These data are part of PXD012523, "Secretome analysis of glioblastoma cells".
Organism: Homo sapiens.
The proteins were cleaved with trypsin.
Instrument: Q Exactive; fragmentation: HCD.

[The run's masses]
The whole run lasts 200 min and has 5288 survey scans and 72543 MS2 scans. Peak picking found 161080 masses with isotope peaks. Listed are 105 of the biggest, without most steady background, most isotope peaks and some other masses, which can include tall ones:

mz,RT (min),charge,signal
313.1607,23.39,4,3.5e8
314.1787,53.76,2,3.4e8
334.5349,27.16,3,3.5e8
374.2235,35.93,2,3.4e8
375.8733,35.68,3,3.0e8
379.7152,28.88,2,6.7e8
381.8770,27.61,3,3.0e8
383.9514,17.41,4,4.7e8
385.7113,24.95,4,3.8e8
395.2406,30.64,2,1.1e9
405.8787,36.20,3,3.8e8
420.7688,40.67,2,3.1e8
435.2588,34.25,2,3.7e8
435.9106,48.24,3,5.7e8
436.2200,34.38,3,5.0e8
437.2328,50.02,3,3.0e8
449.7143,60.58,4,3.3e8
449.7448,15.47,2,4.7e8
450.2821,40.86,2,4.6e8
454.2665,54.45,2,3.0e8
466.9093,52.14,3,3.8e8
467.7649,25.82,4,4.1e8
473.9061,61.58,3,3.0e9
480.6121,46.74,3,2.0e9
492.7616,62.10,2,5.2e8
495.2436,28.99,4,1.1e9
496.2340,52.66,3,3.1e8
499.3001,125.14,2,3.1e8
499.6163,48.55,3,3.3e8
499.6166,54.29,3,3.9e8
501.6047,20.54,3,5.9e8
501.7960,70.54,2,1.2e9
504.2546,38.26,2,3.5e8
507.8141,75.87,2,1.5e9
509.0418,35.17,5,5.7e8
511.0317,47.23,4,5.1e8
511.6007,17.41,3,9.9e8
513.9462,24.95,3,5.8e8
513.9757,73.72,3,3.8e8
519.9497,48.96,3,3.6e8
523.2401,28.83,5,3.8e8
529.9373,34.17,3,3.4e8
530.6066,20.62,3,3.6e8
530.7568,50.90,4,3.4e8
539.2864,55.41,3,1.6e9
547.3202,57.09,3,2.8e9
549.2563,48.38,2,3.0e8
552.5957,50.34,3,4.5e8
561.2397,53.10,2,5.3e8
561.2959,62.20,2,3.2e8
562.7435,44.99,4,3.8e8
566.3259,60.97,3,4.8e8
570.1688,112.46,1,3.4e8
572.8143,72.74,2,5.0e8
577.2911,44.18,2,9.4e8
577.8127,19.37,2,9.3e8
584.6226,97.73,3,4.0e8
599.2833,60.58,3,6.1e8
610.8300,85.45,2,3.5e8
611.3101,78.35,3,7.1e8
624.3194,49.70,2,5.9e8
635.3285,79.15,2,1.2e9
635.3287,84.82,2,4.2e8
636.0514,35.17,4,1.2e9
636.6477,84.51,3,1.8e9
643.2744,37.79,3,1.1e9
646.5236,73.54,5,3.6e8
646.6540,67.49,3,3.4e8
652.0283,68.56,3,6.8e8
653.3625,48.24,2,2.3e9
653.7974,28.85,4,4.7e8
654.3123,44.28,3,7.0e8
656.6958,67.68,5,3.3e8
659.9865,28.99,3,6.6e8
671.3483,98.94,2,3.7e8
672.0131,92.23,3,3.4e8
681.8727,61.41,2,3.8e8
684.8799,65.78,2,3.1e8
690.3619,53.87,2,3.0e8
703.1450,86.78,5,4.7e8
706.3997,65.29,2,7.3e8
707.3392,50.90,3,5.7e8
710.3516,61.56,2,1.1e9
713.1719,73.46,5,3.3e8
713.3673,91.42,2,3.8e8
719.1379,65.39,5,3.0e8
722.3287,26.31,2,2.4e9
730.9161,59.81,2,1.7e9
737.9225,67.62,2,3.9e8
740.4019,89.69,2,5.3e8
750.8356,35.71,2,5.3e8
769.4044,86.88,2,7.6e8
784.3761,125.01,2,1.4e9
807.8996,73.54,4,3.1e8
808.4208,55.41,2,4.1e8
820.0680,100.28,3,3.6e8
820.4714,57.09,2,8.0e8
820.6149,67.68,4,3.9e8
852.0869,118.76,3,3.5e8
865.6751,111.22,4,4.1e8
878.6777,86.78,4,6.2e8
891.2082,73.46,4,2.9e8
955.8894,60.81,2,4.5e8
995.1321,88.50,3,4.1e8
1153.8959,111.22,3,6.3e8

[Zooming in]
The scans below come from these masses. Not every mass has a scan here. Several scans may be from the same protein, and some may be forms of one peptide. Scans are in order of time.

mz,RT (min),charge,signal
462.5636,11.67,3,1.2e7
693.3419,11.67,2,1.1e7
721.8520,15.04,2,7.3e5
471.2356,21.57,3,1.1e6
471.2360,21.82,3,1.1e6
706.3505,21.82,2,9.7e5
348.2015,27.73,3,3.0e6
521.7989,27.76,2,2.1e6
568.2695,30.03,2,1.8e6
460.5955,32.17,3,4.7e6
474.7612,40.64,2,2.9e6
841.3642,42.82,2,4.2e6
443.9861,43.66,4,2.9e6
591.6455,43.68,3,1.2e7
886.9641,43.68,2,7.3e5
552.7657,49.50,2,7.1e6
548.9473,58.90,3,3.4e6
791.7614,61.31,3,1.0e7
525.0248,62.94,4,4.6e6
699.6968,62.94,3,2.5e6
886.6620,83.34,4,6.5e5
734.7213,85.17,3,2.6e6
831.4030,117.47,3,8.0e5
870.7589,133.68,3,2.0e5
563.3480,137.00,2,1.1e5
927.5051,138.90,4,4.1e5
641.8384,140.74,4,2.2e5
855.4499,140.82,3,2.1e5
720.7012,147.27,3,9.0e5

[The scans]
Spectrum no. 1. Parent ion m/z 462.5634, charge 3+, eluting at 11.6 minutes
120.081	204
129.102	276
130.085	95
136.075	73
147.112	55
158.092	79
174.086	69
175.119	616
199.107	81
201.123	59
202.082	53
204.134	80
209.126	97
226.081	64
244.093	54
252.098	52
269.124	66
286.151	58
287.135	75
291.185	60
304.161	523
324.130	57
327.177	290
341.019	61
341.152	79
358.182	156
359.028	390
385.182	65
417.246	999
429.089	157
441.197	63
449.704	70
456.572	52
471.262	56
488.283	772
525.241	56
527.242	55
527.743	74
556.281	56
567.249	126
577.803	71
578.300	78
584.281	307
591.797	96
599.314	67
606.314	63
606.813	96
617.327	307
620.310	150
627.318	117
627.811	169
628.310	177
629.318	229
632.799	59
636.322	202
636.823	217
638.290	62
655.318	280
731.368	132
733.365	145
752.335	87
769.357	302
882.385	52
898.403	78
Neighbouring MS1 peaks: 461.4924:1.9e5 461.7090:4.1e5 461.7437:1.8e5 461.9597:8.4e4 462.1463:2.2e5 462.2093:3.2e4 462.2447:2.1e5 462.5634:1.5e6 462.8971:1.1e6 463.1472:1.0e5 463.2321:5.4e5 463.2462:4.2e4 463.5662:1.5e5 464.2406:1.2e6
Matched peaks: y(1) +R = 175.12, y(2) +E = 304.16, y(3) +L = 417.25, y(3)^2 = 209.13, y(4) +A = 488.28, y(5) +E = 617.33, y(6) +N = 731.37, y(11)^2 = 636.32, b(2) +NS = 202.08, b(3) +R = 358.18, b(5) +PE = 584.28, b(6) +A = 655.32, b(7) +N = 769.36, b(7)^2 = 385.18, b(8) +E = 898.40, b(8)^2 = 449.70, y(1)-NH3 = 158.09, y(2)-H2O = 286.15, y(2)-NH3 = 287.14, y(5)-H2O = 599.31, y(11)-H2O^2 = 627.32, y(11)-NH3^2 = 627.81, b(3)-NH3 = 341.15, b(5)-NH3 = 567.25, b(6)-NH3 = 638.29, b(7)-NH3 = 752.34, a(2) = 174.09, a(5) = 556.28, internal-NE-H2O = 226.08, internal-NE = 244.09, y(11)-NH3^2 isotope = 628.31, y(11)^2 isotope = 636.82
Ranking:
1. NSRPEANEALER, 0.99
From: Chloride intracellular channel protein 4 (CLIC4, Q9Y696)

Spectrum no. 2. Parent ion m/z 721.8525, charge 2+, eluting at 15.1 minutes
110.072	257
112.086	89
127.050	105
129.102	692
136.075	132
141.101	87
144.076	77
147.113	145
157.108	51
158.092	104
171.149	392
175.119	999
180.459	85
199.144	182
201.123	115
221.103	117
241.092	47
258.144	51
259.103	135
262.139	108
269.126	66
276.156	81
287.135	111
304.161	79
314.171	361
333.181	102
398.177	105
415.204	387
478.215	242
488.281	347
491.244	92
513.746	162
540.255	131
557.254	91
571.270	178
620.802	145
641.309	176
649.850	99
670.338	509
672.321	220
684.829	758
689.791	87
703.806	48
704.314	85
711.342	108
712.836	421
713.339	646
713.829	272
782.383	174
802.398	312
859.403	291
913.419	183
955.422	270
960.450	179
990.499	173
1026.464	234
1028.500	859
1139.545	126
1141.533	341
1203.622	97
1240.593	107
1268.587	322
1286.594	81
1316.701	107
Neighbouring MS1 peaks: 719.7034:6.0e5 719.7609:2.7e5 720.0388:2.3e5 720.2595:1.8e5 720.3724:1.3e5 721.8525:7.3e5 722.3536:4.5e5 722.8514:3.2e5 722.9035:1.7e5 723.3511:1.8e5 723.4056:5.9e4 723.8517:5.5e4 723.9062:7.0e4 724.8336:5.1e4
Against scan 1, this peptide measures about 57.02 Da heavier. Recurring here: that scan's y(1), y(2) and y(4). Moved by the same mass, divided by the ion's charge: scan 1's b(2) to 259.10, b(3) to 415.20, b(8) to 955.42, b(8)^2 to 478.22.
Matched peaks: y(1) +R = 175.12, y(2) +E = 304.16, y(4) +AL = 488.28, y(7) +ANE = 802.40, y(9) +PE = 1028.50, b(2) +[Carbamidomethyl]-NS = 259.10, b(3) +R = 415.20, b(8) = 955.42, b(8)^2 = 478.22, b(9) +A = 1026.46, b(10) +L = 1139.55, b(11) +E = 1268.59, y(1)-H2O = 157.11, y(1)-NH3 = 158.09, y(2)-NH3 = 287.14, b(2)-H2O = 241.09, b(3)-NH3 = 398.18, a(1) = 144.08, a(11) = 1240.59, precursor-NH3^2 = 713.34, internal-EAL = 314.17, immonium R-NH3 = 112.09
Ranking:
1. [Carbamidomethyl]-NSRPEANEALER, 0.65
From: Chloride intracellular channel protein 4 (CLIC4, Q9Y696), if the peptide is right

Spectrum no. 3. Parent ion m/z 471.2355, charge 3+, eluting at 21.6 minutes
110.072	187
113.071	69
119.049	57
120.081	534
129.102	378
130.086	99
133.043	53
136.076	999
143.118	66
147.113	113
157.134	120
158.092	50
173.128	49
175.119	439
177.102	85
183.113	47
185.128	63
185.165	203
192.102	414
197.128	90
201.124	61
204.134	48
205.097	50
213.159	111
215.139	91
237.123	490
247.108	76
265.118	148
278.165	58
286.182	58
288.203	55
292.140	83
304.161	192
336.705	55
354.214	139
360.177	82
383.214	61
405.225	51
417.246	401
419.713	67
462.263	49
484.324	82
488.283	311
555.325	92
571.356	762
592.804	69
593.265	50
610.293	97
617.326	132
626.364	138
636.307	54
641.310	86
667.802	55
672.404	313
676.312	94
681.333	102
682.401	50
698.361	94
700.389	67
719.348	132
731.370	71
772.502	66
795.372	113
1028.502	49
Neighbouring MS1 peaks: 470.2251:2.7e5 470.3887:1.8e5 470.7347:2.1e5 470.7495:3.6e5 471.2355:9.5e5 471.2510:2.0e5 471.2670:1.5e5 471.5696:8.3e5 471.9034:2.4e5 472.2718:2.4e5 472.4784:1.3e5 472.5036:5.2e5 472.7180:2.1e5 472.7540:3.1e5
Relative to scan 1, the neutral mass is about 26.02 Da heavier. The peaks in common include scan 1's y(1), y(2), y(3), y(4), y(5) and y(6). Shifted by that mass: that scan's b(5) to 610.29, b(6) to 681.33, b(7) to 795.37.
Matched peaks: y(1) +R = 175.12, y(2) +E = 304.16, y(3) +L = 417.25, y(4) +A = 488.28, y(5) +E = 617.33, y(6) +N = 731.37, y(9) +PEA = 1028.50, y(10)^2 +R = 592.80, b(5) = 610.29, b(6) +A = 681.33, b(7) +N = 795.37, y(1)-NH3 = 158.09, b(5)-NH3 = 593.27, a(1) = 113.07
Ranking:
1. [Delta:H(2)C(2)]-NSRPEANEALER, 0.85
From: Chloride intracellular channel protein 4 (CLIC4, Q9Y696)

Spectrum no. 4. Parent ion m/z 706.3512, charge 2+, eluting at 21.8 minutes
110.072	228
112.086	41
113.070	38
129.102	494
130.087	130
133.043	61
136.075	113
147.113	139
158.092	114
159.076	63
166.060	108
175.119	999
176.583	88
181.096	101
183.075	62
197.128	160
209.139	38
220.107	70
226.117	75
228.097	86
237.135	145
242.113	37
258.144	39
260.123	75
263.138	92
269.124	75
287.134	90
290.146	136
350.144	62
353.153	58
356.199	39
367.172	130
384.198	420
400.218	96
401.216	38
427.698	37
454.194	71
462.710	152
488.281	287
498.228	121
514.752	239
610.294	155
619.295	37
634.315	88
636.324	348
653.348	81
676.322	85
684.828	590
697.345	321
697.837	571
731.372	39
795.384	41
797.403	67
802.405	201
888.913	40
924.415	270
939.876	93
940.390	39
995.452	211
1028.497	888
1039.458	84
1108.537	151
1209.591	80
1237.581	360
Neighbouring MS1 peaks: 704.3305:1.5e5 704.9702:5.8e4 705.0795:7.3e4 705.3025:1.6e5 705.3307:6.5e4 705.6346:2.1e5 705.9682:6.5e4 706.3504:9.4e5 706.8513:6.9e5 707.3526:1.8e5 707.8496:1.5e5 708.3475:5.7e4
The same neutral mass as scan 3, in a different charge state and at about the same time. The peaks in common include scan 3's b(5), y(1), y(4), y(6) and y(9).
Matched peaks: y(1) +R = 175.12, y(4) +ALE = 488.28, y(6) +NE = 731.37, y(7) +A = 802.41, y(9) +PE = 1028.50, y(9)^2 = 514.75, y(11)^2 +SR = 636.32, b(2) +[Delta:H(2)C(2)]-NS = 228.10, b(3) +R = 384.20, b(5) +PE = 610.29, b(8) +ANE = 924.42, b(8)^2 = 462.71, b(9) +A = 995.45, b(9)^2 = 498.23, b(10) +L = 1108.54, b(11) +E = 1237.58, b(11)^2 = 619.30, y(1)-NH3 = 158.09, y(2)-NH3 = 287.13, y(3)-NH3 = 400.22, b(3)-NH3 = 367.17, b(8)-NH3^2 = 454.19, a(1) = 113.07, a(3) = 356.20, a(11) = 1209.59, precursor-H2O^2 = 697.35, precursor-NH3^2 = 697.84, immonium R-NH3 = 112.09
Ranking:
1. [Delta:H(2)C(2)]-NSRPEANEALER, 0.70
From: Chloride intracellular channel protein 4 (CLIC4, Q9Y696), if the peptide is right

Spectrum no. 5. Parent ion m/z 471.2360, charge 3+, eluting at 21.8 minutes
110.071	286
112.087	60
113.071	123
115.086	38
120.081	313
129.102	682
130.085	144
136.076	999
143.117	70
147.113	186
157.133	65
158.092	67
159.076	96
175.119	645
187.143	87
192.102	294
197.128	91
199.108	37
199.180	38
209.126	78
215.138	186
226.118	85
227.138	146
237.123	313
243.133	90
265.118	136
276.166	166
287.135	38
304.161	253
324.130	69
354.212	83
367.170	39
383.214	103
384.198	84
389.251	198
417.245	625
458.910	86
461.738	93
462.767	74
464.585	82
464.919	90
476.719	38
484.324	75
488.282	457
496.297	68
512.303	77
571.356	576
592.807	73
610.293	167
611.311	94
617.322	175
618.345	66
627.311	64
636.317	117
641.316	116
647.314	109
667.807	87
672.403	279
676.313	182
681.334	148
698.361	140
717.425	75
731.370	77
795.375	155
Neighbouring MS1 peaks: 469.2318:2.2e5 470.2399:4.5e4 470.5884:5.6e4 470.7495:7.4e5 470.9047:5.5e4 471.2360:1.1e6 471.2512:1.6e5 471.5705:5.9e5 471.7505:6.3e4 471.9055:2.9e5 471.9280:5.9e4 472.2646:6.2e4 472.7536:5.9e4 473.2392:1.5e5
The same precursor as scan 3 and at about the same time. Recurring here: that scan's b(7), y(1), y(2), y(3), y(4), y(5), y(6) and y(10)^2.
Matched peaks: y(1) +R = 175.12, y(2) +E = 304.16, y(3) +L = 417.25, y(3)^2 = 209.13, y(4) +A = 488.28, y(5) +E = 617.32, y(6) +N = 731.37, y(10)^2 = 592.81, y(11)^2 +S = 636.32, b(3) +[Delta:H(2)C(2)]-NSR = 384.20, b(5) +PE = 610.29, b(6) +A = 681.33, b(7) +N = 795.38, y(1)-NH3 = 158.09, y(2)-NH3 = 287.14, y(11)-H2O^2 = 627.31, b(3)-NH3 = 367.17, a(1) = 113.07, immonium R-NH3 = 112.09
Ranking:
1. [Delta:H(2)C(2)]-NSRPEANEALER, 0.85
From: Chloride intracellular channel protein 4 (CLIC4, Q9Y696)

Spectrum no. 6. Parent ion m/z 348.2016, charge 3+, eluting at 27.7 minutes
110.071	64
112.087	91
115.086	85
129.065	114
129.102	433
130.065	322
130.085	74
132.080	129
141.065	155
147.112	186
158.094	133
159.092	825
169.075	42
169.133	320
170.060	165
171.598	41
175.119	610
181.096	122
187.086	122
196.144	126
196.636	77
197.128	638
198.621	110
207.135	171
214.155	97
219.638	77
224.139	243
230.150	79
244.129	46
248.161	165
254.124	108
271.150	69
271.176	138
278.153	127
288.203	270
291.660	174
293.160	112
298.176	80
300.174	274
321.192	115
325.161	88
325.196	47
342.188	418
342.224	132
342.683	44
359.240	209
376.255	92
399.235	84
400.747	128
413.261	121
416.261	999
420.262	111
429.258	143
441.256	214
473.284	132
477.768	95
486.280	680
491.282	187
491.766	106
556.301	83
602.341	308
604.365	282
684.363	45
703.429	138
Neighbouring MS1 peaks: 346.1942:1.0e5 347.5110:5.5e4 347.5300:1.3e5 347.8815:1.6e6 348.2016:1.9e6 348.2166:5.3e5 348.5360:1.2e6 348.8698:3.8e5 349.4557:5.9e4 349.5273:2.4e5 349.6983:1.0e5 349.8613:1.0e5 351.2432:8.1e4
Matched peaks: y(1) +R = 175.12, y(2) +L = 288.20, y(3) +A = 359.24, y(4) +G = 416.26, y(5) +W = 602.34, y(7)^2 +RV = 429.26, y(8)^2 +N = 486.28, b(3) +ANR = 342.19, b(3)^2 = 171.60, b(4) +V = 441.26, b(6) +WG = 684.36, b(6)^2 = 342.68, y(2)-NH3 = 271.18, y(4)-NH3 = 399.24, y(5)-NH3^2 = 293.16, y(8)-NH3^2 = 477.77, b(3)-NH3 = 325.16, a(2) = 158.09, a(4) = 413.26, internal-GA = 129.07, internal-NR = 271.15, internal-NRVW = 556.30, immonium R-NH3 = 112.09, immonium W = 159.09
Ranking:
1. ANRVWGALR, 0.99
From: Beta-hexosaminidase subunit beta (HEXB, P07686)
Likely co-fragmented peptide: QLPVLDKTK (3+), giving y(1) = 147.11, y(2) = 248.16, y(3) = 376.26, y(4) = 491.28, y(5) = 604.37, y(6) = 703.43

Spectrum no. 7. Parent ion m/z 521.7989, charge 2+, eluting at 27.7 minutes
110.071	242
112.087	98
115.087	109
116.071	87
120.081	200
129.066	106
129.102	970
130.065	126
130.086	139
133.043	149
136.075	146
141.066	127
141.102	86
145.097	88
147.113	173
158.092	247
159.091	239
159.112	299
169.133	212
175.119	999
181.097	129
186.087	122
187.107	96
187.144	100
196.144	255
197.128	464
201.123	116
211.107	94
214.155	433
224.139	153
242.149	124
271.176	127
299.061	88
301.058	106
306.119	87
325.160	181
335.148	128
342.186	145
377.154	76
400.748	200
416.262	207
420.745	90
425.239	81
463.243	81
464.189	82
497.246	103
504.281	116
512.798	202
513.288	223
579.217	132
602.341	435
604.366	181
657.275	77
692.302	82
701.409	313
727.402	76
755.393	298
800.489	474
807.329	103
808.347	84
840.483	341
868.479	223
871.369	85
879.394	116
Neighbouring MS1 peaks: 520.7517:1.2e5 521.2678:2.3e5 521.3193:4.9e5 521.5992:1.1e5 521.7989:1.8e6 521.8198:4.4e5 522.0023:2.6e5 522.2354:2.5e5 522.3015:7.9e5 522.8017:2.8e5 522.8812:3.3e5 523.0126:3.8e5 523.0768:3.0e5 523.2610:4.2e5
The same neutral mass as scan 6, at another charge and at about the same time. Recurring here: scan 6's b(3), y(1), y(4) and y(5).
Matched peaks: y(1) +R = 175.12, y(4) +GAL = 416.26, y(5) +W = 602.34, y(6) +V = 701.41, b(2) +AN = 186.09, b(3) +R = 342.19, b(7) = 755.39, b(8) +L = 868.48, y(2)-NH3 = 271.18, y(7)-NH3 = 840.48, y(7)-NH3^2 = 420.75, b(3)-NH3 = 325.16, a(2) = 158.09, a(7) = 727.40, precursor-H2O^2 = 512.80, precursor-NH3^2 = 513.29, internal-GAL = 242.15, immonium R-NH3 = 112.09, immonium W = 159.09
Ranking:
1. ANRVWGALR, 0.99
From: Beta-hexosaminidase subunit beta (HEXB, P07686)

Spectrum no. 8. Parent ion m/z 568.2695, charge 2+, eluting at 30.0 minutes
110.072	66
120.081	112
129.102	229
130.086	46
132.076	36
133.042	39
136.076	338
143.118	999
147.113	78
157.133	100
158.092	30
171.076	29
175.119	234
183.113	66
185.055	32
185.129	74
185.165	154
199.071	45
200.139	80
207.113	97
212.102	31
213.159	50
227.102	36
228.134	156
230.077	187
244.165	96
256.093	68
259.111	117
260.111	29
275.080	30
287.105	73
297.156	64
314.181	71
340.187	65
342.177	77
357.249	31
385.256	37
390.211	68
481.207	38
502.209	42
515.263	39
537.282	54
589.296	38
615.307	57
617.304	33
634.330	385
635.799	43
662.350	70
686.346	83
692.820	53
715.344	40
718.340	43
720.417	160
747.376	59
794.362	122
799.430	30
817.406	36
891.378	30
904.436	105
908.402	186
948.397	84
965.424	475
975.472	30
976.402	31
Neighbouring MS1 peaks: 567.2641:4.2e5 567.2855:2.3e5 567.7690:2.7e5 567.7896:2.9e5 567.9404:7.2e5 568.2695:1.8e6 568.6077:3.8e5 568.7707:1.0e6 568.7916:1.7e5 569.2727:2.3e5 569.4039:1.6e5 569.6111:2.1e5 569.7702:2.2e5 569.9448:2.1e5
Matched peaks: y(1) +R = 175.12, y(3) +SQ = 390.21, y(4) +F = 537.28, y(5) +P = 634.33, y(6) +C[Carbamidomethyl] = 794.36, y(7) +N = 908.40, y(8) +G = 965.42, b(2) +[Carbamidomethyl]-IG = 228.13, b(3) +N = 342.18, b(4) +C[Carbamidomethyl] = 502.21, y(1)-NH3 = 158.09, y(5)-NH3 = 617.30, y(7)-NH3 = 891.38, y(8)-NH3 = 948.40, a(1) = 143.12, a(2) = 200.14, a(3) = 314.18, internal-NC[Carbamidomethyl] = 275.08, immonium F = 120.08, immonium C(cam) = 133.04
Ranking:
1. [Carbamidomethyl]-IGNC[Carbamidomethyl]PFSQR, 0.85
From: Chloride intracellular channel protein 4 (CLIC4, Q9Y696) (or a close relative)

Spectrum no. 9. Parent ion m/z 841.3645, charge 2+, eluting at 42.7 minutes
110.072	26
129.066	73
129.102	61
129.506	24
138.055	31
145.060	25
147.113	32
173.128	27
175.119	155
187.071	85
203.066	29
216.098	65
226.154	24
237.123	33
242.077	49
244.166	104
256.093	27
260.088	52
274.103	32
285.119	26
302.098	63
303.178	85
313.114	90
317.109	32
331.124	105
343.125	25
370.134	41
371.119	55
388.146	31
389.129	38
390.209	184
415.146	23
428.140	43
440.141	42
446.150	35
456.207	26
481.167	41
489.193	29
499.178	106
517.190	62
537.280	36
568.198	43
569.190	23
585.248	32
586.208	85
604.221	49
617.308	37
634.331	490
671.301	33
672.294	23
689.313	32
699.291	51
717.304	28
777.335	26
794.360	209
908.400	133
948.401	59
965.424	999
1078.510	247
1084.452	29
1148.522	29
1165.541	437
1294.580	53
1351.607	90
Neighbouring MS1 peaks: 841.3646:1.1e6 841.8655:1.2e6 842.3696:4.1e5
Against scan 8, the neutral mass is about 546.19 Da heavier. The peaks in common include that scan's y(1), y(3), y(4), y(5), y(6), y(7) and y(8).
Matched peaks: y(1) +R = 175.12, y(2) +Q = 303.18, y(3) +S = 390.21, y(4) +F = 537.28, y(5) +P = 634.33, y(6) +C[Carbamidomethyl] = 794.36, y(7) +N = 908.40, y(8) +G = 965.42, y(9) +I = 1078.51, y(10) +S = 1165.54, y(11) +E = 1294.58, y(12) +G = 1351.61, y(14)^2 +SD = 777.34, b(2) +AG = 129.07, b(3) +S = 216.10, b(4) +D = 331.12, b(5) +G = 388.15, b(6) +E = 517.19, b(7) +S = 604.22, b(8) +I = 717.30, y(5)-NH3 = 617.31, y(8)-NH3 = 948.40, y(10)-NH3 = 1148.52, b(4)-H2O = 313.11, b(5)-H2O = 370.13, b(6)-H2O = 499.18, b(7)-H2O = 586.21, b(8)-H2O = 699.29, a(6) = 489.19, a(8) = 689.31, internal-GS = 145.06, internal-GE = 187.07, internal-SD = 203.07, internal-GSD-H2O = 242.08, internal-GES-H2O = 256.09, internal-GSD = 260.09, internal-GES = 274.10, internal-DGE = 302.10, internal-GSDG = 317.11, internal-SDGE = 389.13
Ranking:
1. AGSDGESIGNC[Carbamidomethyl]PFSQR, 0.99
From: Chloride intracellular channel protein 4 (CLIC4, Q9Y696)

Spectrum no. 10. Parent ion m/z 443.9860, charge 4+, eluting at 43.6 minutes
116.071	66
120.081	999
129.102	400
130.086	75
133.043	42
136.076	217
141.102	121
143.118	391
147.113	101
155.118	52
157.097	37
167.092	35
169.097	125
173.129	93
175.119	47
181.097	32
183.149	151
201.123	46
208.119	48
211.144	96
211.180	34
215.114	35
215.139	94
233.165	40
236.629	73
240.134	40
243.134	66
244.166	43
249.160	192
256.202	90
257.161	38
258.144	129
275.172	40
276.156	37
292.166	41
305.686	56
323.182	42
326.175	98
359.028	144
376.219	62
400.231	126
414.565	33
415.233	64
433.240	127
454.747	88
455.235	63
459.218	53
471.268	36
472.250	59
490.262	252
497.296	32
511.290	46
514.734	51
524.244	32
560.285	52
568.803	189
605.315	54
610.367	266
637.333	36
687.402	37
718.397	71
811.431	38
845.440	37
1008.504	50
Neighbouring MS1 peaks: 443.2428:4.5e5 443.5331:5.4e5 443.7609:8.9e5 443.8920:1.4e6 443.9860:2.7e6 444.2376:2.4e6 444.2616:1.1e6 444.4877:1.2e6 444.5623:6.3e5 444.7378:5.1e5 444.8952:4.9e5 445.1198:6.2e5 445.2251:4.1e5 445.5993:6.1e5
Matched peaks: y(1) +K = 147.11, y(2) +Q = 275.17, y(3) +T = 376.22, y(4) +G = 433.24, y(5) +G = 490.26, y(6) +F = 637.33, b(2) +KY = 292.17, b(6) = 811.43, b(7)^2 +P = 454.75, b(8)^2 +L = 511.29, b(9)^2 +D = 568.80, y(1)-H2O = 129.10, y(1)-NH3 = 130.09, y(2)-H2O = 257.16, y(2)-NH3 = 258.14, y(4)-H2O = 415.23, y(4)-H2O^2 = 208.12, y(5)-H2O = 472.25, y(5)-H2O^2 = 236.63, b(9)-NH3^2 = 560.29, internal-PL-CO = 183.15, internal-PL = 211.14, immonium F = 120.08, immonium Y = 136.08
Ranking:
1. KYYKVEPLDFGGTQK, 0.99
From: Beta-hexosaminidase subunit beta (HEXB, P07686)

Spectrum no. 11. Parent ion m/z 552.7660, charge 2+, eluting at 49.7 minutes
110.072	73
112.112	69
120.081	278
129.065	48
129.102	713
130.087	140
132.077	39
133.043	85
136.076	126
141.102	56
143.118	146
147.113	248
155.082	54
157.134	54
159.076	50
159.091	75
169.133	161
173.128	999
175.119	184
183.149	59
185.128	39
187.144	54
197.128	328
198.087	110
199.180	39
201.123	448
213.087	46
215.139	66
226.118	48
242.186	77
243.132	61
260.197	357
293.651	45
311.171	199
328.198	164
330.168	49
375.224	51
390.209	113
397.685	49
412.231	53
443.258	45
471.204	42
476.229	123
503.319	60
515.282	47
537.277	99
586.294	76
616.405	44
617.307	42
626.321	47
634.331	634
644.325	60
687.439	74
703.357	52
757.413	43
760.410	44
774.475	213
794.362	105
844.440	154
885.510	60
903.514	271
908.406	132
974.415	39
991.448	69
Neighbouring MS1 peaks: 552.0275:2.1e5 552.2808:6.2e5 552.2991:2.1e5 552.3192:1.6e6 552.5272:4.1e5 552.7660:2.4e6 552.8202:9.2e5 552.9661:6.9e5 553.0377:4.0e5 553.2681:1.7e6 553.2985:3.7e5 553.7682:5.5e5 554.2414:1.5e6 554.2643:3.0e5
Against scan 8, this peptide measures about 31.01 Da lighter. Recurring here: that scan's y(1), y(3), y(4), y(5), y(6) and y(7). Moved by the same mass: scan 8's b(2) to 197.13, b(3) to 311.17, b(4) to 471.20.
Matched peaks: y(1) +R = 175.12, y(3) +SQ = 390.21, y(4) +F = 537.28, y(5) +P = 634.33, y(6) +C[Carbamidomethyl] = 794.36, y(6)^2 = 397.69, y(7) +N = 908.41, b(2) +[Delta:H(2)C(2)]-IG = 197.13, b(3) +N = 311.17, b(4) +C[Carbamidomethyl] = 471.20, y(5)-NH3 = 617.31, a(1) = 112.11, a(2) = 169.13, immonium F = 120.08, immonium C(cam) = 133.04
Ranking:
1. [Delta:H(2)C(2)]-IGNC[Carbamidomethyl]PFSQR, 0.75
From: Chloride intracellular channel protein 4 (CLIC4, Q9Y696) (or a close relative), if the peptide is right

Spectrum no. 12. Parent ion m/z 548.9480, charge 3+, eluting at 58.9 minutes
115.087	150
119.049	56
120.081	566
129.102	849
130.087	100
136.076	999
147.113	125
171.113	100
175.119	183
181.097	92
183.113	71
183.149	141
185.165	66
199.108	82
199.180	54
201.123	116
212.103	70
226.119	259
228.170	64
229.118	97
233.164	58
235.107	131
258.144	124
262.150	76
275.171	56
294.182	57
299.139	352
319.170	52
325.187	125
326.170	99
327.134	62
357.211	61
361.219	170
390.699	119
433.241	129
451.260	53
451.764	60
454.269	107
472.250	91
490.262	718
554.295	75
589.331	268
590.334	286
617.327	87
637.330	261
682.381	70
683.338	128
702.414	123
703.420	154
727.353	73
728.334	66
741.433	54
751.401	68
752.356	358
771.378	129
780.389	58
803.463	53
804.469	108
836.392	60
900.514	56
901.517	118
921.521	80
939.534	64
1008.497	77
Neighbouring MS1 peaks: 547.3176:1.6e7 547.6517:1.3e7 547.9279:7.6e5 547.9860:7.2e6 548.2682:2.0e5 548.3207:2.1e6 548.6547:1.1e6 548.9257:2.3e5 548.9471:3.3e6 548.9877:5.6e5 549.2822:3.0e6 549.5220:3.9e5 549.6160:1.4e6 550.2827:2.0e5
Relative to scan 10, this peptide measures about 128.09 Da lighter. Shared peaks include that scan's y(1), y(2), y(4), y(5) and y(6). Shifted by that mass, divided by the ion's charge: that scan's b(6) to 683.34 (b(5) here), b(7)^2 to 390.70 (b(6)^2 here).
Matched peaks: y(1) +K = 147.11, y(2) +Q = 275.17, y(4) +GT = 433.24, y(5) +G = 490.26, y(6) +F = 637.33, y(6)^2 = 319.17, y(7) +D = 752.36, b(2) +YY = 327.13, b(4) +KV = 554.30, b(5) +E = 683.34, b(6) +P = 780.39, b(6)^2 = 390.70, b(8) +LD = 1008.50, y(1)-H2O = 129.10, y(1)-NH3 = 130.09, y(2)-NH3 = 258.14, y(5)-H2O = 472.25, a(2) = 299.14, internal-VE-CO = 201.12, internal-KV = 228.17, internal-VE = 229.12, internal-VEP = 326.17, internal-KVE = 357.21, internal-KVEP = 454.27, immonium F = 120.08, immonium Y = 136.08
Ranking:
1. YYKVEPLDFGGTQK, 0.99
From: Beta-hexosaminidase subunit beta (HEXB, P07686)

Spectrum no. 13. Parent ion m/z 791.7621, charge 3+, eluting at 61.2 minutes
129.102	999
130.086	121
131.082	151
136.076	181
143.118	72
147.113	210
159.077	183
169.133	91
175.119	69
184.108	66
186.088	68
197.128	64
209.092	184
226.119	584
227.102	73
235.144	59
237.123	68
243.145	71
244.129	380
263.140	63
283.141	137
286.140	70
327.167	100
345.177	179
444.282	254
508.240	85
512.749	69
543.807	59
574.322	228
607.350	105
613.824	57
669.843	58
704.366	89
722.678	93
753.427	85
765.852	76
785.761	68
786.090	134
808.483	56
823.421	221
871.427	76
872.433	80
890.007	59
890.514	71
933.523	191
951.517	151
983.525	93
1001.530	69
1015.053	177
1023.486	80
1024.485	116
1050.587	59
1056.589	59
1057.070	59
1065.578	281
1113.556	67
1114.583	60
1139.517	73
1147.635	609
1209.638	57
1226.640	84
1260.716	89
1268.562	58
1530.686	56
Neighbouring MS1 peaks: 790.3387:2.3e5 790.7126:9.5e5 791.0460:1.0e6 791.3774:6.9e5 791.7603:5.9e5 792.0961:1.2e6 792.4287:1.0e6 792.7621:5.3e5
Matched peaks: y(1) +K = 147.11, y(11) = 1147.64, y(11)^2 = 574.32, y(12) +I = 1260.72, b(10) = 1113.56, b(11) +I = 1226.64, y(1)-H2O = 129.10, y(1)-NH3 = 130.09, y(2)-H2O = 244.13, y(3)-H2O = 345.18, a(2) = 143.12, precursor-H2O^3 = 785.76, precursor-NH3^3 = 786.09, immonium Y = 136.08
Ranking:
1. IGPDNLP[Oxidation]YVQILKTAGVNTTDK, 0.20
2. IGP[Oxidation]DNLPYVQILKTAGVNTTDK, 0.20
The fragments leave the site open.
From: Fibroblast growth factor receptor 1 (FGFR1, P11362), if the peptide is right

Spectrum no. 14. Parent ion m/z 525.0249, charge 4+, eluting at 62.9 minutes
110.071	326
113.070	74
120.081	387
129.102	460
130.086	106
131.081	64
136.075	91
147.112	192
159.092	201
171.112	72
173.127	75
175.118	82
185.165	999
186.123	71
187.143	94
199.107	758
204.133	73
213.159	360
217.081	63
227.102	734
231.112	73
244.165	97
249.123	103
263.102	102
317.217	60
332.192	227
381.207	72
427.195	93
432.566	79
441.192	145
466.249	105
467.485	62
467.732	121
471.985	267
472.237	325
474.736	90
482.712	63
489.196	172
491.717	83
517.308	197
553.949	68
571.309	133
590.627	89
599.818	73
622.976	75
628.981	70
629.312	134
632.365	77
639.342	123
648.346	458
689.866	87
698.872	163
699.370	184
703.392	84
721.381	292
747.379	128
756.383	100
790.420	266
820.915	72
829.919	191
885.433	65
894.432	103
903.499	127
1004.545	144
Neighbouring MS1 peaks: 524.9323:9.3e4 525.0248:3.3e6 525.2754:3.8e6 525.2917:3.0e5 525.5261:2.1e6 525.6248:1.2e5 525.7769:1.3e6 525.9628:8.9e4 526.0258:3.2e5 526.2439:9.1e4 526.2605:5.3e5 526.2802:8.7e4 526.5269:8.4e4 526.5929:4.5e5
Matched peaks: y(1) +K = 147.11, y(3) +GQ = 332.19, y(5) +GK = 517.31, y(6) +W = 703.39, y(7) +S = 790.42, y(8) +L = 903.50, y(9) +T = 1004.55, y(10)^2 +H = 571.31, y(10)^3 = 381.21, y(11)^2 +G = 599.82, y(12)^2 +P = 648.35, y(12)^3 = 432.57, y(13)^2 +T = 698.87, y(13)^3 = 466.25, y(14)^2 +D = 756.38, y(15)^2 +F = 829.92, y(16)^2 +E = 894.43, y(17)^3 +P = 628.98, y(17)^4 = 471.99, b(2) +VL = 213.16, y(1)-H2O = 129.10, y(1)-NH3 = 130.09, y(12)-H2O^2 = 639.34, y(13)-H2O^2 = 689.87, y(14)-H2O^2 = 747.38, y(15)-H2O^2 = 820.92, y(16)-H2O^2 = 885.43, a(2) = 185.17, internal-TP-CO = 171.11, internal-GK = 186.12, internal-TP = 199.11, internal-DT = 217.08, internal-PE = 227.10, internal-FD = 263.10, internal-PEFD = 489.20, immonium H = 110.07, immonium F = 120.08, immonium W = 159.09, y(17)^4 isotope = 472.24, y(17)^3 isotope = 629.31, y(13)^2 isotope = 699.37
Ranking:
1. VLPEFDTPGHTLSWGKGQK, 0.99
From: Beta-hexosaminidase subunit beta (HEXB, P07686)

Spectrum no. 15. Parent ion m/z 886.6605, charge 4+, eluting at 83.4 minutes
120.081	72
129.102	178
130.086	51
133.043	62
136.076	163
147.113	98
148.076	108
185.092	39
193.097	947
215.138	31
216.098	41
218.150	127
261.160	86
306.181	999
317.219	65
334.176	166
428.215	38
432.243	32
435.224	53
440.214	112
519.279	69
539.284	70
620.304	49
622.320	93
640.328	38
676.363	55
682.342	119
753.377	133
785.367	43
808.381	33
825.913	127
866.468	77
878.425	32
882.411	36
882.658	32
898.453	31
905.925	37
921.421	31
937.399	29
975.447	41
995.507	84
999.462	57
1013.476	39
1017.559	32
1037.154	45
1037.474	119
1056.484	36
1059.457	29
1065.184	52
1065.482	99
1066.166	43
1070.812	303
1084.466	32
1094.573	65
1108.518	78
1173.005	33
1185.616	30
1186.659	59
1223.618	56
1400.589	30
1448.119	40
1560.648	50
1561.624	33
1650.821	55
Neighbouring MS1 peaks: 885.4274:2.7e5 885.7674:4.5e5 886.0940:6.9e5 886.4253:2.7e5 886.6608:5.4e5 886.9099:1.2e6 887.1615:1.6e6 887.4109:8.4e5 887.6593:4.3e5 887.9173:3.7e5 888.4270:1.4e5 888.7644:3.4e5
Matched peaks: y(1) +K = 147.11, y(2) +A = 218.15, y(3) +V = 317.22, y(4) +D = 432.24, y(5) +S = 519.28, y(6) +Y = 682.34, y(7) +A = 753.38, y(8) +I = 866.47, y(9) +E = 995.51, y(10) +V = 1094.57, y(11) +E = 1223.62, y(12)^2 +K = 676.36, y(15) +PSD = 1650.82, y(15)^2 = 825.91, y(16)^2 +C[Carbamidomethyl] = 905.93, y(18)^2 +NT = 1013.48, y(25)^3 = 975.45, y(29)^3 = 1108.52, b(2) +[Carbamidomethyl]-YL = 334.18, b(3) +T = 435.22, b(5) +NA = 620.30, y(1)-H2O = 129.10, y(1)-NH3 = 130.09, a(1) = 193.10, a(2) = 306.18, precursor-NH3^4 = 882.41, internal-PS = 185.09, internal-LT = 215.14, internal-TN = 216.10, internal-PSDK = 428.22, immonium F = 120.08, immonium C(cam) = 133.04, immonium Y = 136.08, precursor-NH3^4 isotope = 882.66
Ranking:
1. [Carbamidomethyl]-YLTNAYSRDEFTNTC[Carbamidomethyl]PSDKEVEIAYSDVAK, 0.85
From: Chloride intracellular channel protein 4 (CLIC4, Q9Y696)

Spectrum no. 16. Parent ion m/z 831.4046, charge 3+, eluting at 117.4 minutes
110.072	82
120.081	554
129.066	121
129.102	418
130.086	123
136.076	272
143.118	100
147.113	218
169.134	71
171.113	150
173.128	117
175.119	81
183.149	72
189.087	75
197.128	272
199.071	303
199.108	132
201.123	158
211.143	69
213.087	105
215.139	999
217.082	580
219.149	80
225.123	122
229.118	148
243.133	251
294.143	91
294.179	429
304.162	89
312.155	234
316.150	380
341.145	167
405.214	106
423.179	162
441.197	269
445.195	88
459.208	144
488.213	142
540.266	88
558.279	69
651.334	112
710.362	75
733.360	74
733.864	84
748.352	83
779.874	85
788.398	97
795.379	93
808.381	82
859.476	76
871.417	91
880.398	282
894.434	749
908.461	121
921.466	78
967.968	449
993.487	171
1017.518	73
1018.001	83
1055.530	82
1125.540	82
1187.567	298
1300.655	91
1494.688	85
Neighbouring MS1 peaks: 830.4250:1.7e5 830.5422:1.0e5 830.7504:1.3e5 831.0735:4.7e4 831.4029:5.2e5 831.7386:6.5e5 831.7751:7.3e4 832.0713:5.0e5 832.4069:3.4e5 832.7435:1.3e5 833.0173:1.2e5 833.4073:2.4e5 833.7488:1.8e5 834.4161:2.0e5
Matched peaks: y(1) +K = 147.11, y(2) +F = 294.18, y(5) +EVE = 651.33, y(8) +GGD = 880.40, y(9) +L = 993.49, y(10) +H[Carbamidomethyl] = 1187.57, y(11) +I = 1300.66, y(13)^2 +QF = 788.40, y(15)^2 +PD = 894.43, y(16)^2 +F = 967.97, y(19)^2 +SEV = 1125.54, b(2) +EI = 243.13, b(4) +SE = 459.21, b(5) +V = 558.28, y(1)-H2O = 129.10, y(1)-NH3 = 130.09, y(3)-H2O = 405.21, y(6)-H2O = 748.35, y(13)-NH3^2 = 779.87, b(2)-H2O = 225.12, b(3)-H2O = 312.16, b(4)-H2O = 441.20, b(5)-H2O = 540.27, a(2) = 215.14, internal-LG-CO = 143.12, internal-LG = 171.11, internal-IS-CO = 173.13, internal-SE-CO = 189.09, internal-SE-H2O = 199.07, internal-IS = 201.12, internal-PD = 213.09, internal-SE = 217.08, internal-EV = 229.12, internal-SEV = 316.15, internal-PDQ = 341.15, internal-FPDQ = 488.21, internal-PDQFIH[Carbamidomethyl] = 795.38, immonium H = 110.07, immonium F = 120.08
Ranking:
1. EISEVFPDQFIH[Carbamidomethyl]LGGDEVEFK, 0.90
From: Beta-hexosaminidase subunit beta (HEXB, P07686)

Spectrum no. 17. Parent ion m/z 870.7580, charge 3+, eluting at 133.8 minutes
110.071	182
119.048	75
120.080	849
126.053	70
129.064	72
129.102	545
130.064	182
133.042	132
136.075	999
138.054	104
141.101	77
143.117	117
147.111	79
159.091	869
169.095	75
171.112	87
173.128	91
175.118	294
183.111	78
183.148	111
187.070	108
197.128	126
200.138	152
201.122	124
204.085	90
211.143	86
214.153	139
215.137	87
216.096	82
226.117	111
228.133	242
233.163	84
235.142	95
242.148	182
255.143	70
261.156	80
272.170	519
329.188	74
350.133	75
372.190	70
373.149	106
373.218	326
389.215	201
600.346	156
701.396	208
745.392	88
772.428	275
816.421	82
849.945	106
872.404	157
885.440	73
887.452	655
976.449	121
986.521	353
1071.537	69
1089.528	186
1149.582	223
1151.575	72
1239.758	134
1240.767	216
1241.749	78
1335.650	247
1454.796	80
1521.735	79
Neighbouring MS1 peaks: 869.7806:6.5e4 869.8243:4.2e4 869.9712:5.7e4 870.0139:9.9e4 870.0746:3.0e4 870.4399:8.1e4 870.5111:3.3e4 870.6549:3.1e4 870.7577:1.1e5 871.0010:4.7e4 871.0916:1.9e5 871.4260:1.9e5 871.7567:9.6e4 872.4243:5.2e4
Matched peaks: y(1) +R = 175.12, y(2) +P = 272.17, y(3) +T = 373.22, y(5) +NL = 600.35, y(6) +T = 701.40, y(7) +A = 772.43, y(8) +D = 887.45, y(9) +V = 986.52, y(10) +Y = 1149.58, y(12) +GE = 1335.65, y(13) +W = 1521.74, b(2) +QL = 242.15, b(3) +F = 389.22, b(7) = 745.39, b(8) +A = 816.42, b(9) +C[Carbamidomethyl] = 976.45, b(10) +L = 1089.53, y(2)-NH3 = 255.14, y(4)-NH3^2 = 235.14, b(3)-NH3 = 372.19, a(2) = 214.15, internal-IG-CO = 143.12, internal-IG = 171.11, internal-GE = 187.07, internal-LT-H2O = 197.13, internal-NL-CO = 200.14, internal-LT = 215.14, internal-TN = 216.10, internal-NL = 228.13, internal-LF-CO = 233.16, internal-LF = 261.16, internal-GEY = 350.13, internal-WGE = 373.15, immonium F = 120.08, immonium C(cam) = 133.04, immonium Y = 136.08, immonium W = 159.09
Ranking:
1. QLFIGGEAC[Carbamidomethyl]LWGEYVDATNLTPR, 0.99
From: Beta-hexosaminidase subunit beta (HEXB, P07686)

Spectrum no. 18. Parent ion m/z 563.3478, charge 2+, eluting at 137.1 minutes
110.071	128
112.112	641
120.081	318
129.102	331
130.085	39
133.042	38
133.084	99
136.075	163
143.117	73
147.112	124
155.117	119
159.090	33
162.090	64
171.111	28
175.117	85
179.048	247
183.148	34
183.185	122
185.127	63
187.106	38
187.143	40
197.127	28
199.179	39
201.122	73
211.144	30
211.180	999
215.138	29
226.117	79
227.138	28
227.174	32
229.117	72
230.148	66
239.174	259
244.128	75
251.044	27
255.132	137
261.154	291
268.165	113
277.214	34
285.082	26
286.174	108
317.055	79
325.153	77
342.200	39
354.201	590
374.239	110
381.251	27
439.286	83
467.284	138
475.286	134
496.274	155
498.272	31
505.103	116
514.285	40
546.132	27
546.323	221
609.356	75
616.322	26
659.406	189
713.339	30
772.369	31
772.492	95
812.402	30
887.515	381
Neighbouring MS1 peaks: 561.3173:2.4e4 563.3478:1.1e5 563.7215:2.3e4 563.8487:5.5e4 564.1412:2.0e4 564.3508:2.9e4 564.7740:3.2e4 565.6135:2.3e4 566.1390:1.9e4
Matched peaks: y(1) +K = 147.11, y(2) +N = 261.15, y(3) +I = 374.24, y(4) +T = 475.29, y(5) +A = 546.32, y(6) +I = 659.41, y(7) +I = 772.49, y(8) +D = 887.52, b(2) +[Delta:H(2)C(2)]-VL = 239.17, b(3) +D = 354.20, b(4) +I = 467.28, y(1)-H2O = 129.10, y(1)-NH3 = 130.09, y(2)-NH3 = 244.13, a(2) = 211.18, a(4) = 439.29, internal-IA = 185.13, internal-TI-CO = 187.14, internal-TI-H2O = 197.13, internal-II-CO = 199.18, internal-LD-CO = 201.12, internal-TI = 215.14, internal-II = 227.17, internal-LD = 229.12, internal-IAT-H2O = 268.17, internal-IAT = 286.17, internal-LDI = 342.20
Ranking:
1. [Delta:H(2)C(2)]-VLDIIATINK, 0.85
From: Beta-hexosaminidase subunit beta (HEXB, P07686)

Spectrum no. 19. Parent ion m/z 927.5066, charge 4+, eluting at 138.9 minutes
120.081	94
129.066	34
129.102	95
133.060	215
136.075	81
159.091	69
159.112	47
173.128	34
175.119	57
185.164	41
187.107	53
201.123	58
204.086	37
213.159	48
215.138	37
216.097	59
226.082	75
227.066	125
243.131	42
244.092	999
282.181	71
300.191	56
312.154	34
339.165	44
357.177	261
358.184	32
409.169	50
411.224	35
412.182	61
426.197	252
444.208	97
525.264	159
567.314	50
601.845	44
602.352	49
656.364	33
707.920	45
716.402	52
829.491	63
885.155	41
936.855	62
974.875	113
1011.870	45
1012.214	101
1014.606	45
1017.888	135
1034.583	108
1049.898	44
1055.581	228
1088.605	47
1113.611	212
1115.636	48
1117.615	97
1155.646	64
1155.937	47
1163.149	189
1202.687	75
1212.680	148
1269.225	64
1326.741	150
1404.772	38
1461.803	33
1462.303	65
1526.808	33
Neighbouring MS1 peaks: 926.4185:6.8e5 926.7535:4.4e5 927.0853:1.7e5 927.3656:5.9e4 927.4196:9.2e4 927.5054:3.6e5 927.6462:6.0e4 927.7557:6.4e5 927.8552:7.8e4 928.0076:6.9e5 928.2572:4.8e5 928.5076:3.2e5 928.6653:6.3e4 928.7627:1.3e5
Matched peaks: y(1) +R = 175.12, y(6) = 716.40, y(7) +L = 829.49, y(9) +GK = 1014.61, y(10) +T = 1115.64, y(11) +S = 1202.69, y(11)^2 = 601.85, y(13)^2 +LV = 707.92, y(19)^2 = 1034.58, y(21)^2 +GT = 1113.61, y(22)^2 +V = 1163.15, y(23)^2 +V = 1212.68, y(24)^2 +I = 1269.23, y(25)^2 +D = 1326.74, y(27)^2 +GV = 1404.77, y(27)^3 = 936.86, y(28)^2 +N = 1461.80, y(28)^3 = 974.88, y(29)^3 +E = 1017.89, y(30)^3 +L = 1055.58, y(31)^3 +V = 1088.61, y(32)^3 +S = 1117.62, b(2) +DQ = 244.09, b(3) +L = 357.18, b(4) +S = 444.21, b(6) +VL = 656.36, b(2)-H2O = 226.08, b(2)-NH3 = 227.07, b(3)-H2O = 339.17, b(4)-H2O = 426.20, b(5)-H2O = 525.26, a(2) = 216.10, internal-SV-CO = 159.11, internal-LS-CO = 173.13, internal-VL-CO = 185.16, internal-SV = 187.11, internal-LS = 201.12, internal-VL = 213.16, internal-LSV-H2O = 282.18, internal-LSV = 300.19, y(11)^2 isotope = 602.35, y(28)^2 isotope = 1462.30
Ranking:
1. DQLSVLENGVDIVVGTPGRLDDLVSTGKLNLSQVR, 0.99
From: ATP-dependent RNA helicase DDX1 (DDX1, Q92499)

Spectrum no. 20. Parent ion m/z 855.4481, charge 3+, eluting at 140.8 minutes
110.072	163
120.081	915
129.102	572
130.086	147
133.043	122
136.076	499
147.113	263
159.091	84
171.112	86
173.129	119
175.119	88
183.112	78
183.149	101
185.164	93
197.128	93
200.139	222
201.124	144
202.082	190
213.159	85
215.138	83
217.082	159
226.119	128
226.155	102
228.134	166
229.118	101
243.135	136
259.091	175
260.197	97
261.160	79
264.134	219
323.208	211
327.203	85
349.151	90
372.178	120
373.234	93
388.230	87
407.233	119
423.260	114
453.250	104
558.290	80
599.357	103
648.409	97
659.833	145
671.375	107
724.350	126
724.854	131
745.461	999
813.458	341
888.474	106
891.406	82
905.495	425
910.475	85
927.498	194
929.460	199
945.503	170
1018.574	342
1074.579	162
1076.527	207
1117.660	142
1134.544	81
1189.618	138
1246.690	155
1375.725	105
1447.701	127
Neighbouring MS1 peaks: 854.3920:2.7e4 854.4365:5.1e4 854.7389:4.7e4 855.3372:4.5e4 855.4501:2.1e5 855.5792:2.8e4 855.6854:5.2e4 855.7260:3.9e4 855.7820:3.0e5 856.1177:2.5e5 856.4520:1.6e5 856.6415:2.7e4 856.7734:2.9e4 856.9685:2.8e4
Matched peaks: y(1) +K = 147.11, y(2) +L = 260.20, y(3) +Y = 423.26, y(5) +PK = 648.41, y(6) +P = 745.46, y(6)^2 = 373.23, y(7) +C[Carbamidomethyl] = 905.50, y(7)^2 = 453.25, y(8) +L = 1018.57, y(10) +EV = 1246.69, y(11) +E = 1375.73, b(2) +TD = 217.08, b(5) +VNK = 558.29, b(6) +I = 671.38, b(8) +EE = 929.46, b(9) +F = 1076.53, b(10) +L = 1189.62, b(11)^2 +E = 659.83, b(12) +E = 1447.70, b(12)^2 = 724.35, y(1)-H2O = 129.10, y(1)-NH3 = 130.09, y(7)-NH3 = 888.47, internal-VL-CO = 185.16, internal-EV-CO = 201.12, internal-VL = 213.16, internal-IE-CO = 215.14, internal-PK = 226.16, internal-EV = 229.12, internal-IE = 243.14, internal-EE = 259.09, internal-FL = 261.16, internal-PPK = 323.21, internal-IEE = 372.18, internal-PPKYL = 599.36, immonium F = 120.08, immonium C(cam) = 133.04, immonium Y = 136.08, b(12)^2 isotope = 724.85
Ranking:
1. TDVNKIEEFLEEVLC[Carbamidomethyl]PPKYLK, 0.99
From: Chloride intracellular channel protein 4 (CLIC4, Q9Y696)

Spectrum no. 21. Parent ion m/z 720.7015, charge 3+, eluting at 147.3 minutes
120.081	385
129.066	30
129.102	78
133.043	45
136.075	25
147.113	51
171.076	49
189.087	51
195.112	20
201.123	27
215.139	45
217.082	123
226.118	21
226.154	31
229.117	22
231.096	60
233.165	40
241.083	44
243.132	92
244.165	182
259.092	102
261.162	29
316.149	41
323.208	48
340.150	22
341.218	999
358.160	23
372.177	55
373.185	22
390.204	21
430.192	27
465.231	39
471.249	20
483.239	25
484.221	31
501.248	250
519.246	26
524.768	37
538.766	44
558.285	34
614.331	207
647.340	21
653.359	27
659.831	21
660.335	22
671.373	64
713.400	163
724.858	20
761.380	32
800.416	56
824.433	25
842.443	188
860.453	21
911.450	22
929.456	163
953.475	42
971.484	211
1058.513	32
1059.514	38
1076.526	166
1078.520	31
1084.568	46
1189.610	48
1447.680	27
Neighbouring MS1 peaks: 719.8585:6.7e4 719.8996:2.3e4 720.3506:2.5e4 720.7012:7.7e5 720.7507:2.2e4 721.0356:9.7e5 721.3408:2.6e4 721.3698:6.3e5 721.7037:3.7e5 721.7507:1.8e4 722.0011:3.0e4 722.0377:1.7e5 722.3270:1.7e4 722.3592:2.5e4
Relative to scan 20, this peptide measures about 404.24 Da lighter. Recurring here: that scan's b(5), b(6), b(8), b(9), b(10), b(11)^2, b(12) and y(1). Shifted by that mass: scan 20's y(5) to 244.17 (y(2) here), y(6) to 341.22 (y(3) here), y(7) to 501.25 (y(4) here), y(8) to 614.33 (y(5) here), y(10) to 842.44 (y(7) here).
Matched peaks: y(1) +K = 147.11, y(2) +P = 244.17, y(3) +P = 341.22, y(4) +C[Carbamidomethyl] = 501.25, y(5) +L = 614.33, y(6) +V = 713.40, y(7) +E = 842.44, y(8) +E = 971.48, y(9) +L = 1084.57, b(2) +TD = 217.08, b(3) +V = 316.15, b(4) +N = 430.19, b(5) +K = 558.29, b(6) +I = 671.37, b(7) +E = 800.42, b(8) +E = 929.46, b(8)^2 = 465.23, b(9) +F = 1076.53, b(9)^2 = 538.77, b(10) +L = 1189.61, b(11)^2 +E = 659.83, b(12) +E = 1447.68, y(1)-H2O = 129.10, y(2)-H2O = 226.15, y(3)-H2O = 323.21, y(4)-H2O = 483.24, y(4)-NH3 = 484.22, y(7)-H2O = 824.43, y(8)-H2O = 953.48, b(6)-H2O = 653.36, b(8)-H2O = 911.45, b(9)-H2O = 1058.51, a(2) = 189.09, internal-PP = 195.11, internal-EV-CO = 201.12, internal-IE-CO = 215.14, internal-EV = 229.12, internal-EE-CO = 231.10, internal-FL-CO = 233.17, internal-EE-H2O = 241.08, internal-IE = 243.13, internal-EE = 259.09, internal-FL = 261.16, internal-EEV-H2O = 340.15, internal-EEV = 358.16, internal-IEE = 372.18, internal-EFL = 390.20, internal-IEEF = 519.25, immonium F = 120.08, immonium C(cam) = 133.04, b(11)^2 isotope = 660.34, b(9)-H2O isotope = 1059.51
Ranking:
1. TDVNKIEEFLEEVLC[Carbamidomethyl]PPK, 0.99
From: Chloride intracellular channel protein 4 (CLIC4, Q9Y696)

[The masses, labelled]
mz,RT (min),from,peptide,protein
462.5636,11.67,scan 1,NSRPEANEALER,CLIC4
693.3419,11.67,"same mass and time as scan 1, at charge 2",NSRPEANEALER,CLIC4
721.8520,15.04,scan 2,[Carbamidomethyl]-NSRPEANEALER (uncertain),"CLIC4, if the peptide is right"
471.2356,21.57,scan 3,[Delta:H(2)C(2)]-NSRPEANEALER,CLIC4
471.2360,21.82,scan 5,[Delta:H(2)C(2)]-NSRPEANEALER,CLIC4
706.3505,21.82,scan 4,[Delta:H(2)C(2)]-NSRPEANEALER (uncertain),"CLIC4, if the peptide is right"
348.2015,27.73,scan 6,ANRVWGALR,HEXB
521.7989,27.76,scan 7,ANRVWGALR,HEXB
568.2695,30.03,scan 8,[Carbamidomethyl]-IGNC[Carbamidomethyl]PFSQR,CLIC4 (or a close relative)
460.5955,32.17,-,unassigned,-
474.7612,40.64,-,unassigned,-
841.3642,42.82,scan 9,AGSDGESIGNC[Carbamidomethyl]PFSQR,CLIC4
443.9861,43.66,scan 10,KYYKVEPLDFGGTQK,HEXB
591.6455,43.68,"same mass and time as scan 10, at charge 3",KYYKVEPLDFGGTQK,HEXB
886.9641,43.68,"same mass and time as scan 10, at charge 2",KYYKVEPLDFGGTQK,HEXB
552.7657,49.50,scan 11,[Delta:H(2)C(2)]-IGNC[Carbamidomethyl]PFSQR (uncertain),"CLIC4 (or a close relative), if the peptide is right"
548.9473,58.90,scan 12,YYKVEPLDFGGTQK,HEXB
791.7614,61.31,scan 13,IGPDNLP[Oxidation]YVQILKTAGVNTTDK (only a guess),"FGFR1, if the peptide is right"
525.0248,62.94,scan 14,VLPEFDTPGHTLSWGKGQK,HEXB
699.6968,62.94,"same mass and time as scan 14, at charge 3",VLPEFDTPGHTLSWGKGQK,HEXB
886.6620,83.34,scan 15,[Carbamidomethyl]-YLTNAYSRDEFTNTC[Carbamidomethyl]PSDKEVEIAYSDVAK,CLIC4
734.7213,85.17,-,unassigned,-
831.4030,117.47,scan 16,EISEVFPDQFIH[Carbamidomethyl]LGGDEVEFK,HEXB
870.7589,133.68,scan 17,QLFIGGEAC[Carbamidomethyl]LWGEYVDATNLTPR,HEXB
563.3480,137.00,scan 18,[Delta:H(2)C(2)]-VLDIIATINK,HEXB
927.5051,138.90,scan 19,DQLSVLENGVDIVVGTPGRLDDLVSTGKLNLSQVR,DDX1
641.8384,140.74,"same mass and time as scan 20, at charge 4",TDVNKIEEFLEEVLC[Carbamidomethyl]PPKYLK,CLIC4
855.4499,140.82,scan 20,TDVNKIEEFLEEVLC[Carbamidomethyl]PPKYLK,CLIC4
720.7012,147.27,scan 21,TDVNKIEEFLEEVLC[Carbamidomethyl]PPK,CLIC4

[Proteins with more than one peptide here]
- Scans 1, 3, 5, 8, 9, 15, 20 and 21: 6 peptides of Chloride intracellular channel protein 4 (CLIC4, Q9Y696). These scans cover residues 25-40, 86-106, 131-142 and 220-249 of its 253 residues. 1 of the peptides could also come from a close relative. Scans 2, 4 and 11 may belong here too.
- Scans 6, 7, 10, 12, 14, 16, 17 and 18: 7 peptides of Beta-hexosaminidase subunit beta (HEXB, P07686). These scans cover residues 162-170, 285-303, 339-359, 391-400, 462-476 and 479-501 of its 556 residues.